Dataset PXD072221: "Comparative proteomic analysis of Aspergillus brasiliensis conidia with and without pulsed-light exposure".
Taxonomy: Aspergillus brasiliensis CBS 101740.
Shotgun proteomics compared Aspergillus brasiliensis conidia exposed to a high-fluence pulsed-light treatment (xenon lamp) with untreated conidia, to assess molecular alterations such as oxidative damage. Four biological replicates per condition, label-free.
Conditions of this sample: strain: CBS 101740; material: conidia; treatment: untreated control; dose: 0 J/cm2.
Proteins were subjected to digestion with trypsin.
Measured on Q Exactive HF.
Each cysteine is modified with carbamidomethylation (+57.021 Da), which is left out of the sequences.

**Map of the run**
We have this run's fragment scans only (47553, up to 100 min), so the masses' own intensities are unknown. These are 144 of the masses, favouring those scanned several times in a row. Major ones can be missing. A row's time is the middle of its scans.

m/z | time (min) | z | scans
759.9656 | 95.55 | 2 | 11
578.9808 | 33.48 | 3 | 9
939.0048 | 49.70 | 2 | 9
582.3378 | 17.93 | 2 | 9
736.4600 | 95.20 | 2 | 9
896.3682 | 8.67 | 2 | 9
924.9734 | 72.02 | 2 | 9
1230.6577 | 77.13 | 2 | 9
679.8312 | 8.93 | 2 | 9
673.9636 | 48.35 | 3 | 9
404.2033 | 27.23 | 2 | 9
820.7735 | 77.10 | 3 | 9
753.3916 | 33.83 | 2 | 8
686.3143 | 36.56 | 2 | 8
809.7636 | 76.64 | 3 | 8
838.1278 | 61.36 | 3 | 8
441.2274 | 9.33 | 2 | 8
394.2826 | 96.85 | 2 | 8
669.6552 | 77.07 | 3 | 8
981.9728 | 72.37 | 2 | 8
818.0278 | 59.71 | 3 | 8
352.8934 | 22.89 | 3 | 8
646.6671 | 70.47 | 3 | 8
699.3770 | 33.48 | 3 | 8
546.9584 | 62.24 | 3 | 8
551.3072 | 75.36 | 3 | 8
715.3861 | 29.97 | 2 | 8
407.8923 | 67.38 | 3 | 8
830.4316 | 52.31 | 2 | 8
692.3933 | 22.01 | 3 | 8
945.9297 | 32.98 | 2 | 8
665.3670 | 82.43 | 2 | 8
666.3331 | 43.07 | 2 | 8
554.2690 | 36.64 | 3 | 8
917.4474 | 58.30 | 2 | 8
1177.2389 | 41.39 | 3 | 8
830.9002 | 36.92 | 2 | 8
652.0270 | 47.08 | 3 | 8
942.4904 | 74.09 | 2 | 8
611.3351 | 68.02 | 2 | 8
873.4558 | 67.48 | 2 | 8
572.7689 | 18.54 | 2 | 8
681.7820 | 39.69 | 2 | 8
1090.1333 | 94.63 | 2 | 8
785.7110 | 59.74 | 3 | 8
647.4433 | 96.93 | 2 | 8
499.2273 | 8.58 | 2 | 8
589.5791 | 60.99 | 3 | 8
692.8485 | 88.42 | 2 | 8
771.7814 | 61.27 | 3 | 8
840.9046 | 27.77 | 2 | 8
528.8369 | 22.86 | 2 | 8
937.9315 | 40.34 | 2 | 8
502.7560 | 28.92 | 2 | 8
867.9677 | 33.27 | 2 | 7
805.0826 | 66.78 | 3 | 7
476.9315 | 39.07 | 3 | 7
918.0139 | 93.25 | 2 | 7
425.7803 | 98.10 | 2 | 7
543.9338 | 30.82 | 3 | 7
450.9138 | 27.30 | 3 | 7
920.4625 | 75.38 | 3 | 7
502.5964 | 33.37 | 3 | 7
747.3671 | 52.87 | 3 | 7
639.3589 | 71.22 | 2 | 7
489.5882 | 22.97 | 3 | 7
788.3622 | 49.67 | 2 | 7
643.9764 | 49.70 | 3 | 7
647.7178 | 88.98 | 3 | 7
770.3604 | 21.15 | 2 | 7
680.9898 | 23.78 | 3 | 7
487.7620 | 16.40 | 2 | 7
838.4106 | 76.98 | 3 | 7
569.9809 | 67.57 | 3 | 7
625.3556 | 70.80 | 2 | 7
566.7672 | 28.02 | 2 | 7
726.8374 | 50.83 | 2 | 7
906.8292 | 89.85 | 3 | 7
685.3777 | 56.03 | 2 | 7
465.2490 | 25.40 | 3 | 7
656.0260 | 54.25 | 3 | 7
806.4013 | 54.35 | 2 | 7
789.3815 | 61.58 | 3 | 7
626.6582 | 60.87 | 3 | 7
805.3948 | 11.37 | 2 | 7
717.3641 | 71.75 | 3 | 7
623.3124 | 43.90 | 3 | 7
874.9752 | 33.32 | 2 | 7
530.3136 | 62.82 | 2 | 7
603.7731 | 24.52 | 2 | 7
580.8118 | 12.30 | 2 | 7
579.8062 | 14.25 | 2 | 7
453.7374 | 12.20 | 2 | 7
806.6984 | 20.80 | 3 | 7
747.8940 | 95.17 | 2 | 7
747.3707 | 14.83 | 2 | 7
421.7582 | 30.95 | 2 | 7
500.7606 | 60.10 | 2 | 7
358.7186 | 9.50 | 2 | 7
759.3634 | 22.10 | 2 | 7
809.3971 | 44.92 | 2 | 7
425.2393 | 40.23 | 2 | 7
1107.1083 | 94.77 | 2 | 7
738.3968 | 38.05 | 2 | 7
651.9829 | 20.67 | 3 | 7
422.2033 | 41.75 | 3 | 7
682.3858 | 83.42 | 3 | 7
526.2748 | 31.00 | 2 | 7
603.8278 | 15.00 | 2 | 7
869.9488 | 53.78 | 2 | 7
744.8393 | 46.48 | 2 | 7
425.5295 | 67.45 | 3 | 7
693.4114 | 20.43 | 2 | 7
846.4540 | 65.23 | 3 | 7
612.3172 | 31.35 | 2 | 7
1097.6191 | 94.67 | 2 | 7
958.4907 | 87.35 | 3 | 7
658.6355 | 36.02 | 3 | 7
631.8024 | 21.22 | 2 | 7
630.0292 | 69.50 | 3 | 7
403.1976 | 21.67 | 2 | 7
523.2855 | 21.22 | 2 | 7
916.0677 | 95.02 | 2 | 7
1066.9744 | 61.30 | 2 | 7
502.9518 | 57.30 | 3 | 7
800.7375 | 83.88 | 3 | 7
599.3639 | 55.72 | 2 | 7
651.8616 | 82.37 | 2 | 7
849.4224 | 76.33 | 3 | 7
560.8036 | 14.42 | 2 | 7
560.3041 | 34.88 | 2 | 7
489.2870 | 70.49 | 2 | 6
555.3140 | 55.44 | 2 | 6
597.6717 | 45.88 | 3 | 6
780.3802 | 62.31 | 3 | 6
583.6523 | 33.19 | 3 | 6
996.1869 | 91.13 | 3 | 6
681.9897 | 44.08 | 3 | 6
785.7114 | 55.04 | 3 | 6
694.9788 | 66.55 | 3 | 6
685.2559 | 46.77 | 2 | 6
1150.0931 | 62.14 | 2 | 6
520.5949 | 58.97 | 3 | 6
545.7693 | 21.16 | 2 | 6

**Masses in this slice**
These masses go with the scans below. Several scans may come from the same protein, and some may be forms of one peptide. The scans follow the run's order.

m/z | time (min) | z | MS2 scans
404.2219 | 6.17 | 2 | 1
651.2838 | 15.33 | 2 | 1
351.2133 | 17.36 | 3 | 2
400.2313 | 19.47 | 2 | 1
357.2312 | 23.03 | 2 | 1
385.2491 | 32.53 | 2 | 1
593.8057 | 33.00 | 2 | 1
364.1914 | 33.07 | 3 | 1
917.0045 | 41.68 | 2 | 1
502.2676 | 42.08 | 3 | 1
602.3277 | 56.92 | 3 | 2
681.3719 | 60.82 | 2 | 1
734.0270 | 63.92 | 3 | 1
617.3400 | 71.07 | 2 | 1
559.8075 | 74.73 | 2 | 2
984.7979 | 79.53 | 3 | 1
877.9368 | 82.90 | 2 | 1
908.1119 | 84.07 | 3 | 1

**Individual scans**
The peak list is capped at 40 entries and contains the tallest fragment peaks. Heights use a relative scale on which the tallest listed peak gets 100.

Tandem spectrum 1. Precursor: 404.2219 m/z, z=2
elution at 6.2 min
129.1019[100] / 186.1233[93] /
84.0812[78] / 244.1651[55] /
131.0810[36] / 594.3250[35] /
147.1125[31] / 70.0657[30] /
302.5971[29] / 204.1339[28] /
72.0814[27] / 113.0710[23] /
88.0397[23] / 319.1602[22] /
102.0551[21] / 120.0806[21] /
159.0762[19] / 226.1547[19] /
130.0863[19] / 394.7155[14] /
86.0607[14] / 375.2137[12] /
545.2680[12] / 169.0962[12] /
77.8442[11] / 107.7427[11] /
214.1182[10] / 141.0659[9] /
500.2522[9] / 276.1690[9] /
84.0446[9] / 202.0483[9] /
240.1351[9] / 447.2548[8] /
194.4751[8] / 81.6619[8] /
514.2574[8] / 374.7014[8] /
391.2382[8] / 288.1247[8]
Sequences that fit: {"NVFKDGK": 0.99}
Marked peaks: 72.0814 -> immonium V | 84.0812 -> immonium K-NH3 | 88.0397 -> immonium D | 120.0806 -> immonium F | 129.1019 -> y1-H2O | 130.0863 -> y1-NH3 | 147.1125 -> y1 | 186.1233 -> a2 | 204.1339 -> y2 | 214.1182 -> b2 | 319.1602 -> y3 | 447.2548 -> y4 | 594.3250 -> y5

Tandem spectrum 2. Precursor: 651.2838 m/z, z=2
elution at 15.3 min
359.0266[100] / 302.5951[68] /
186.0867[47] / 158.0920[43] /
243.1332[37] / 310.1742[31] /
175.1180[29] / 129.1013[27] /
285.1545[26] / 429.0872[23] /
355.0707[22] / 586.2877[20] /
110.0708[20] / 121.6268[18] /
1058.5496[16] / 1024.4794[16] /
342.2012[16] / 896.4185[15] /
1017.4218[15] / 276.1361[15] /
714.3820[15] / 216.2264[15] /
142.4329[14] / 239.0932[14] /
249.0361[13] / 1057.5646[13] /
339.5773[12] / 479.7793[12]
Sequences that fit: {"NAVDSSDEHTLN": 0.60}
Marked peaks: 110.0708 -> immonium H | 158.0920 -> a2 | 186.0867 -> b2 | 285.1545 -> b3 | 1017.4218 -> y9

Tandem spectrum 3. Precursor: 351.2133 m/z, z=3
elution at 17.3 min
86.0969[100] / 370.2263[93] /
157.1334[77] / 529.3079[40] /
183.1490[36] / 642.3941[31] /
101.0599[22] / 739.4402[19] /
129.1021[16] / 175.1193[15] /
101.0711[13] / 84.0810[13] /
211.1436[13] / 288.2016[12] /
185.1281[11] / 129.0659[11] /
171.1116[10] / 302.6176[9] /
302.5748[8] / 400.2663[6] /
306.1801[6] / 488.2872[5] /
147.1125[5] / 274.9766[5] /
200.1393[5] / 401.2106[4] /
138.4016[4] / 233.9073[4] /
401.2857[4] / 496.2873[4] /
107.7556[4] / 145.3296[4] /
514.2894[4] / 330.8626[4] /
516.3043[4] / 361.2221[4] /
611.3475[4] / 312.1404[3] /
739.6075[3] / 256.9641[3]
Sequences that fit: {"ALGAPIERPK": 0.99}
Marked peaks: 84.0810 -> immonium K-NH3 | 86.0969 -> immonium L/I | 101.0711 -> internal-GA-CO | 129.0659 -> internal-GA | 129.1021 -> y1-H2O | 147.1125 -> y1 | 157.1334 -> a2 | 171.1116 -> internal-LG | 183.1490 -> internal-PI-CO | 185.1281 -> b2 | 211.1436 -> internal-PI | 361.2221 -> y6-H2O++ | 370.2263 -> y6++ | 400.2663 -> y3 | 496.2873 -> internal-PIER | 529.3079 -> y4 | 642.3941 -> y5 | 739.4402 -> y6

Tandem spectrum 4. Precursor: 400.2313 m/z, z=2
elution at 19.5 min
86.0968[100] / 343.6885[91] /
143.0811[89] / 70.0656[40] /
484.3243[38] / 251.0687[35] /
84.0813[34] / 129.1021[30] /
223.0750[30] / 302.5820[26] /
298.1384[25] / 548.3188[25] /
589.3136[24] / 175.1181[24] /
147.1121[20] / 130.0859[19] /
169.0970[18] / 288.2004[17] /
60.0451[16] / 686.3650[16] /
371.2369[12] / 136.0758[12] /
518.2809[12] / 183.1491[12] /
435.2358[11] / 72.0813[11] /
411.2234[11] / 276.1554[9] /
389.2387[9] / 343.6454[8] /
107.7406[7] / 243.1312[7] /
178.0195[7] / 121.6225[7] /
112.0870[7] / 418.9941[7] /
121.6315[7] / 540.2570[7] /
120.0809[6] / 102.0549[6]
Sequences that fit: {"LPAEIEK": 0.99}
Marked peaks: 70.0656 -> immonium P | 84.0813 -> immonium K-NH3 | 86.0968 -> immonium L/I | 102.0549 -> immonium E | 129.1021 -> y1-H2O | 130.0859 -> y1-NH3 | 147.1121 -> y1 | 169.0970 -> internal-PA | 183.1491 -> a2 | 243.1312 -> internal-EI | 276.1554 -> y2 | 298.1384 -> internal-PAE | 343.6885 -> y6++ | 389.2387 -> y3 | 411.2234 -> b4 | 518.2809 -> y4 | 589.3136 -> y5 | 686.3650 -> y6

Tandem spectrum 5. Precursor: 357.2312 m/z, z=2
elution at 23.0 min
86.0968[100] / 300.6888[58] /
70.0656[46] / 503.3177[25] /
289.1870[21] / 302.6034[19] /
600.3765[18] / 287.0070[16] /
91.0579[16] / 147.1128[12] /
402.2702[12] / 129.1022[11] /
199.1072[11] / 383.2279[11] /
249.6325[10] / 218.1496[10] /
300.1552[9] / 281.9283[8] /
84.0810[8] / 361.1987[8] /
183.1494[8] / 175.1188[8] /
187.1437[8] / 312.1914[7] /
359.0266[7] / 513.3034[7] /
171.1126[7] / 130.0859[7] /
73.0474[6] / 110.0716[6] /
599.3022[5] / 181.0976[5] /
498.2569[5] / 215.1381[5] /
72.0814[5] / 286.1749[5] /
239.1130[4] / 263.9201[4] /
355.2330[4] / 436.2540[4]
Sequences that fit: {"LPTIAAK": 0.99}
Marked peaks: 70.0656 -> immonium P | 84.0810 -> immonium K-NH3 | 86.0968 -> immonium L/I | 129.1022 -> y1-H2O | 130.0859 -> y1-NH3 | 147.1128 -> y1 | 171.1126 -> internal-PT-CO | 181.0976 -> internal-PT-H2O | 183.1494 -> a2 | 187.1437 -> internal-TI-CO | 199.1072 -> internal-PT | 215.1381 -> internal-TI | 218.1496 -> y2 | 286.1749 -> internal-TIA | 289.1870 -> y3 | 300.6888 -> y6++ | 312.1914 -> b3 | 383.2279 -> internal-PTIA | 402.2702 -> y4 | 503.3177 -> y5 | 600.3765 -> y6

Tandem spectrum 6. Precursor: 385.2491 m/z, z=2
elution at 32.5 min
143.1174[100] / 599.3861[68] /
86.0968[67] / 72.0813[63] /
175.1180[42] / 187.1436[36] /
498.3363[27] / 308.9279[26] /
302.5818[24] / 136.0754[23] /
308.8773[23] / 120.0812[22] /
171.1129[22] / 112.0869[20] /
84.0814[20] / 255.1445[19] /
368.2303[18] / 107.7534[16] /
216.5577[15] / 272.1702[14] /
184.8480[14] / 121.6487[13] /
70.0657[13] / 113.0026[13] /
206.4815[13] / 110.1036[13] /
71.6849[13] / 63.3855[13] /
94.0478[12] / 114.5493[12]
Sequences that fit: {"AVTILPR": 0.85}
Marked peaks: 70.0657 -> immonium P | 72.0813 -> immonium V | 86.0968 -> immonium L/I | 112.0869 -> immonium R-NH3 | 143.1174 -> a2 | 171.1129 -> b2 | 175.1180 -> y1 | 255.1445 -> y2-NH3 | 272.1702 -> y2 | 368.2303 -> y3-NH3 | 498.3363 -> b5 | 599.3861 -> y5

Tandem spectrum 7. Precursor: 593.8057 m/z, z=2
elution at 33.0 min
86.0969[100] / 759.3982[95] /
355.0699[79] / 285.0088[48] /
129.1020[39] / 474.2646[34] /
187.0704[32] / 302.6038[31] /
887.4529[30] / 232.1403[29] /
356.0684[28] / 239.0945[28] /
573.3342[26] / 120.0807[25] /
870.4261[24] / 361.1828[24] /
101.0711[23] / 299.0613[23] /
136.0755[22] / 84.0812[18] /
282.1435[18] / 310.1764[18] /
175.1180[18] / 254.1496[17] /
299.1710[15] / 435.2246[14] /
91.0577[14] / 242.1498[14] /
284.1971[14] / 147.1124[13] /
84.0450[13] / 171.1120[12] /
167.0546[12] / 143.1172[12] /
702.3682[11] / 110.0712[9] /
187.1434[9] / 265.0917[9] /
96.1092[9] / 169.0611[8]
Sequences that fit: {"EGLQGEVIEGR": 0.99}
Marked peaks: 84.0450 -> immonium E-H2O | 86.0969 -> immonium L/I | 101.0711 -> immonium Q | 143.1172 -> internal-GL-CO | 169.0611 -> b2-H2O | 171.1120 -> internal-GL | 175.1180 -> y1 | 187.0704 -> b2 | 232.1403 -> y2 | 242.1498 -> internal-LQ | 282.1435 -> b3-H2O | 299.1710 -> internal-GLQ | 361.1828 -> y3 | 435.2246 -> y8-H2O++ | 474.2646 -> y4 | 573.3342 -> y5 | 702.3682 -> y6 | 759.3982 -> y7 | 870.4261 -> y8-NH3 | 887.4529 -> y8

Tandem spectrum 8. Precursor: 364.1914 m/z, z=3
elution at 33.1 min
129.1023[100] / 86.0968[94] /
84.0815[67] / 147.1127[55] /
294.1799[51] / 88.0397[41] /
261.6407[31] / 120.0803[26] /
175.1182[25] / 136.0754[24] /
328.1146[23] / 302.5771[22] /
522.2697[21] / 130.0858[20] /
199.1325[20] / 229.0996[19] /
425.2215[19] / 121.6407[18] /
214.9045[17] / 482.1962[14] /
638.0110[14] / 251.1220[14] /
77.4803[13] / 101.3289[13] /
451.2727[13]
Sequences that fit: {"KLPDDPMFK": 0.99}
Marked peaks: 84.0815 -> immonium K-NH3 | 86.0968 -> immonium L/I | 88.0397 -> immonium D | 120.0803 -> immonium F | 129.1023 -> y1-H2O | 130.0858 -> y1-NH3 | 147.1127 -> y1 | 229.0996 -> internal-PM | 261.6407 -> y4++ | 294.1799 -> y2 | 328.1146 -> internal-PDD | 425.2215 -> y3 | 522.2697 -> y4

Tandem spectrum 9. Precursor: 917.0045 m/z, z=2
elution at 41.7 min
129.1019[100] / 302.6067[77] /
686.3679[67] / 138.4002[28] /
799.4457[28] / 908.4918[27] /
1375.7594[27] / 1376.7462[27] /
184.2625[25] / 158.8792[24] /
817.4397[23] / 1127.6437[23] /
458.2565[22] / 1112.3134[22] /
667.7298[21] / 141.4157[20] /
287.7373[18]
Sequences that fit: {"SLKETFAEKLPAEIEK": 0.90}
Marked peaks: 129.1019 -> y1-H2O | 458.2565 -> b4 | 686.3679 -> y6 | 799.4457 -> y7 | 908.4918 -> precursor-NH3++ | 1127.6437 -> y10 | 1375.7594 -> y12

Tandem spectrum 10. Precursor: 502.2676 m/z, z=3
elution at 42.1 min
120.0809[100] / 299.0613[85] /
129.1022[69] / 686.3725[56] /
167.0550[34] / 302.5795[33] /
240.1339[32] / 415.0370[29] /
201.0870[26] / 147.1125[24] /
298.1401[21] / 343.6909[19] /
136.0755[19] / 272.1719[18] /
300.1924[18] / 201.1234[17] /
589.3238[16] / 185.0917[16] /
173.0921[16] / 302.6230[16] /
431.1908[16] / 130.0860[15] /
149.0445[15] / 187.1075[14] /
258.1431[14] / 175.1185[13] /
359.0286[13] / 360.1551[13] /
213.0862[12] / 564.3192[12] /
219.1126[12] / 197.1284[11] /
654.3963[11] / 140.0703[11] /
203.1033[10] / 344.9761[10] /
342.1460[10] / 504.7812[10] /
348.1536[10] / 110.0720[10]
Relative to scan 4, the neutral mass is about 705.33 Da heavier. Shared peaks include scan 4's y1, y5, y6 and y6++.
Sequences that fit: {"ETFAEKLPAEIEK": 0.90}
Marked peaks: 120.0809 -> immonium F | 129.1022 -> y1-H2O | 130.0860 -> y1-NH3 | 147.1125 -> y1 | 203.1033 -> a2 | 213.0862 -> b2-H2O | 258.1431 -> y2-H2O | 298.1401 -> internal-PAE | 343.6909 -> y6++ | 348.1536 -> internal-FAE | 360.1551 -> b3-H2O | 431.1908 -> b4-H2O | 564.3192 -> y10++ | 589.3238 -> y5 | 686.3725 -> y6

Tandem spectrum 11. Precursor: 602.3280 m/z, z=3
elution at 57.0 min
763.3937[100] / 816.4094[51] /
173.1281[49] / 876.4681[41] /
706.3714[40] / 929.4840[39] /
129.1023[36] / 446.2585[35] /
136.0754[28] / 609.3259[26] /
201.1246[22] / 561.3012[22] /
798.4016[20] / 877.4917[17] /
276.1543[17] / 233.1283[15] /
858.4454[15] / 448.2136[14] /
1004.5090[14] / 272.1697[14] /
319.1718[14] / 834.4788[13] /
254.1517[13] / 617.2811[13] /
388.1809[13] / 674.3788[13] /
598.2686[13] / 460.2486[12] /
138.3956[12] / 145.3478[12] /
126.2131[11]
Sequences that fit: {"SLDKGSVELLGPYGLEK": 0.99}
Marked peaks: 129.1023 -> y1-H2O | 136.0754 -> immonium Y | 173.1281 -> a2 | 201.1246 -> b2 | 276.1543 -> y2 | 388.1809 -> internal-DKGS | 446.2585 -> y4 | 609.3259 -> y5 | 706.3714 -> y6 | 763.3937 -> y7 | 798.4016 -> b8-H2O | 816.4094 -> b8 | 876.4681 -> y8 | 929.4840 -> b9

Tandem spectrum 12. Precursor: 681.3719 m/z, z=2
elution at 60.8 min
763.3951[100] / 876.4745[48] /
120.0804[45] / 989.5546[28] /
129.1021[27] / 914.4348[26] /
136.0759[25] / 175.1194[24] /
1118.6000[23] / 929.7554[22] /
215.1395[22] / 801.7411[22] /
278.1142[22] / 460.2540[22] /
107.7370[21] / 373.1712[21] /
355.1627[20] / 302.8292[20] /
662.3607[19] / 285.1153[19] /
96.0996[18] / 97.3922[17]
Compared with scan 11, this peptide measures about 443.23 Da lighter. Shared peaks include that scan's y7 and y8. Shifted by that mass: that scan's b8 to 373.1712 (b4 here).
Sequences that fit: {"GSVELLGPYGLEK": 0.85}
Marked peaks: 129.1021 -> y1-H2O | 136.0759 -> immonium Y | 355.1627 -> b4-H2O | 373.1712 -> b4 | 763.3951 -> y7 | 876.4745 -> y8 | 989.5546 -> y9 | 1118.6000 -> y10

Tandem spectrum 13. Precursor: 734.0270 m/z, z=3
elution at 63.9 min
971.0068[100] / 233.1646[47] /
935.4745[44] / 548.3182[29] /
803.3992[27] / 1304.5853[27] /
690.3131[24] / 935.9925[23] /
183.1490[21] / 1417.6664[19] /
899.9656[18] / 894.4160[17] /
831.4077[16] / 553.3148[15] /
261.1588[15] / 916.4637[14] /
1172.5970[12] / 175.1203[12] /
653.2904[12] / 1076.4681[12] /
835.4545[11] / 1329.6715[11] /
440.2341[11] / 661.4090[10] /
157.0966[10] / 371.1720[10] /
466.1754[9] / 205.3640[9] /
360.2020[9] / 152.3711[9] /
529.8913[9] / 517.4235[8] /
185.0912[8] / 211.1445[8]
Sequences that fit: {"TTPLPSWLTQEDYDIHQR": 0.90}
Marked peaks: 175.1203 -> y1 | 185.0912 -> b2-H2O | 440.2341 -> y3 | 553.3148 -> y4 | 831.4077 -> y6 | 894.4160 -> y14++ | 1304.5853 -> y10 | 1417.6664 -> y11
Another precursor seems to contribute: FLAAEALRGEGGLLLNSEGQR, charge 3, m/z 734.39; its peaks: 261.1588 -> b2 | 690.3131 -> y6 | 803.3992 -> y7 | 1172.5970 -> b12 | 1329.6715 -> y13

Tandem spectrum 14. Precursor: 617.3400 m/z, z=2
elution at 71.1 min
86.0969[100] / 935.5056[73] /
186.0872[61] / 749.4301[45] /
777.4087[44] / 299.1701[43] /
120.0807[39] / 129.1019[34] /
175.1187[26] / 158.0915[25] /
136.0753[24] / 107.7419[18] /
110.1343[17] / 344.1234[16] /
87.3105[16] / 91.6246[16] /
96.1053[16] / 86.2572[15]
Sequences that fit: {"NAIWYGLLQR": 0.90}
Marked peaks: 86.0969 -> immonium L/I | 136.0753 -> immonium Y | 158.0915 -> a2 | 175.1187 -> y1 | 186.0872 -> b2 | 299.1701 -> b3 | 749.4301 -> y6 | 935.5056 -> y7

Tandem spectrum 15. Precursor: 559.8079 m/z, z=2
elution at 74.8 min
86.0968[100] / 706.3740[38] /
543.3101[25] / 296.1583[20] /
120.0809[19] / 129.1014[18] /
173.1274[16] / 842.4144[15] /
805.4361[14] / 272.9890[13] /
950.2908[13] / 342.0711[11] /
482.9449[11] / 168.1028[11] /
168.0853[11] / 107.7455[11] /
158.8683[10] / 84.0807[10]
Sequences that fit: {"(ac)-ASIVYPDLAK": 0.90}
Marked peaks: 84.0807 -> immonium K-NH3 | 86.0968 -> immonium L/I | 129.1014 -> y1-H2O | 296.1583 -> b3-H2O | 543.3101 -> y5 | 706.3740 -> y6 | 805.4361 -> y7

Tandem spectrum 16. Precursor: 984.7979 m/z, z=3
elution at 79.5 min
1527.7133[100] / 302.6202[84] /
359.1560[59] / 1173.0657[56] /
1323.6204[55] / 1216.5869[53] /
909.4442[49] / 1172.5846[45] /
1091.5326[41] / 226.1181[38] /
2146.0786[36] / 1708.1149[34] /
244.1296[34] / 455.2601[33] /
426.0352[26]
Sequences that fit: {"DKDYSYNLANQLGFGDNKDFVELMR": 0.90}
Marked peaks: 226.1181 -> b2-H2O | 244.1296 -> b2 | 359.1560 -> b3 | 909.4442 -> y7 | 1172.5846 -> y20++ | 1323.6204 -> y11 | 1527.7133 -> y13

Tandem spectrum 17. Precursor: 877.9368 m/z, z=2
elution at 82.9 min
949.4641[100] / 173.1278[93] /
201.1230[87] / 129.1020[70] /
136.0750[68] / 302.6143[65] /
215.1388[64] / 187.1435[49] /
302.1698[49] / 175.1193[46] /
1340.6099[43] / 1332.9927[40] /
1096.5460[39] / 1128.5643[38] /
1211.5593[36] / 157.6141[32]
Sequences that fit: {"TVTLEDFPWFEGSVK": 0.90}
Marked peaks: 129.1020 -> y1-H2O | 173.1278 -> a2 | 187.1435 -> internal-TL-CO | 201.1230 -> b2 | 215.1388 -> internal-TL | 302.1698 -> b3 | 949.4641 -> y8 | 1096.5460 -> y9 | 1211.5593 -> y10 | 1340.6099 -> y11

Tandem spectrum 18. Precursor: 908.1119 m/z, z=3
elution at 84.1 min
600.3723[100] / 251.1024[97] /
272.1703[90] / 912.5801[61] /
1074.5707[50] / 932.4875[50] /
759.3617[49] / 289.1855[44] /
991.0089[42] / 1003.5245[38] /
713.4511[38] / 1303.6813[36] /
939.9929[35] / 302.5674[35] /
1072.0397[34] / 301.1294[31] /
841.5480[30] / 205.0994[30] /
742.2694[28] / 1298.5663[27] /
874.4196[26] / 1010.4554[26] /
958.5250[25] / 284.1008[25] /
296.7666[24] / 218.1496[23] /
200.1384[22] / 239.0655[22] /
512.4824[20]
Sequences that fit: {"DYWNYTFEDSM(ox)DLIAKLPTIAAK selected as M+1": 0.90}
Marked peaks: 200.1384 -> y2-H2O | 218.1496 -> y2 | 251.1024 -> a2 | 289.1855 -> y3 | 301.1294 -> internal-WN | 600.3723 -> y6 | 713.4511 -> y7 | 742.2694 -> b5 | 841.5480 -> y8 | 912.5801 -> y9 | 939.9929 -> y17++ | 1072.0397 -> y19++

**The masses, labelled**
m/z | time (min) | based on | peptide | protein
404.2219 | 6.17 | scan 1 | NVFKDGK | Citrate synthase (A0A1L9UC89)
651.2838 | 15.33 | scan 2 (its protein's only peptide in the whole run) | NAVDSSDEHTLN (uncertain) | Uncharacterized protein (A0A1L9UQ97), if the peptide is right (rests on one peptide)
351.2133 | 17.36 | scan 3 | ALGAPIERPK | Citrate synthase (A0A1L9UC89)
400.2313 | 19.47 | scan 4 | LPAEIEK | Citrate synthase (A0A1L9UC89)
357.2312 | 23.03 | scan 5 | LPTIAAK | Citrate synthase (A0A1L9UC89)
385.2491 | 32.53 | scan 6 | AVTILPR | Pre-mRNA-splicing factor CLF1 (A0A1L9UQF2)
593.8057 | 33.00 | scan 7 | EGLQGEVIEGR | RRM domain-containing protein (A0A1L9UL50)
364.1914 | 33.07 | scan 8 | KLPDDPMFK | Citrate synthase (A0A1L9UC89)
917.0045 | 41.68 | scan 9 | SLKETFAEKLPAEIEK | Citrate synthase (A0A1L9UC89)
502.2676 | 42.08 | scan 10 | ETFAEKLPAEIEK | Citrate synthase (A0A1L9UC89)
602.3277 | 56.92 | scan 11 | SLDKGSVELLGPYGLEK | NADH-ubiquinone oxidoreductase chain 5 (A0A1L9U199)
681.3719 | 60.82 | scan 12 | GSVELLGPYGLEK | NADH-ubiquinone oxidoreductase chain 5 (A0A1L9U199)
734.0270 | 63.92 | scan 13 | TTPLPSWLTQEDYDIHQR | AB hydrolase-1 domain-containing protein (A0A1L9UQZ2)
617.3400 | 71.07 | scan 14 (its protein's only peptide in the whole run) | NAIWYGLLQR | Dipeptidyl-peptidase V (A0A1L9UIV7) (rests on one peptide)
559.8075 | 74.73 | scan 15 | (ac)-ASIVYPDLAK | AB hydrolase-1 domain-containing protein (A0A1L9UQZ2)
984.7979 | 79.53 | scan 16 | DKDYSYNLANQLGFGDNKDFVELMR | Citrate synthase (A0A1L9UC89)
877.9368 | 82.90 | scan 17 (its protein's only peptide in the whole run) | TVTLEDFPWFEGSVK | Autophagy-related protein 3 (A0A1L9UA43) (rests on one peptide)
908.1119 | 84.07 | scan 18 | DYWNYTFEDSM(ox)DLIAKLPTIAAK selected as M+1 | Citrate synthase (A0A1L9UC89)

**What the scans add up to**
- Scans 1, 3, 4, 5, 8, 9, 10, 16 and 18: 9 peptides of Citrate synthase (ASPBRDRAFT_45597, A0A1L9UC89). These scans cover residues 41-56, 202-224, 228-234, 241-265, 376-384 and 450-459 of its 474 residues.
- Scans 11 and 12: 2 peptides of NADH-ubiquinone oxidoreductase chain 5 (ASPBRDRAFT_99870, A0A1L9U199). These scans cover residues 131-147 of its 179 residues.
- Scans 13 and 15: 2 peptides of AB hydrolase-1 domain-containing protein (ASPBRDRAFT_171089, A0A1L9UQZ2). These scans cover residues 2-11 and 213-230 of its 335 residues.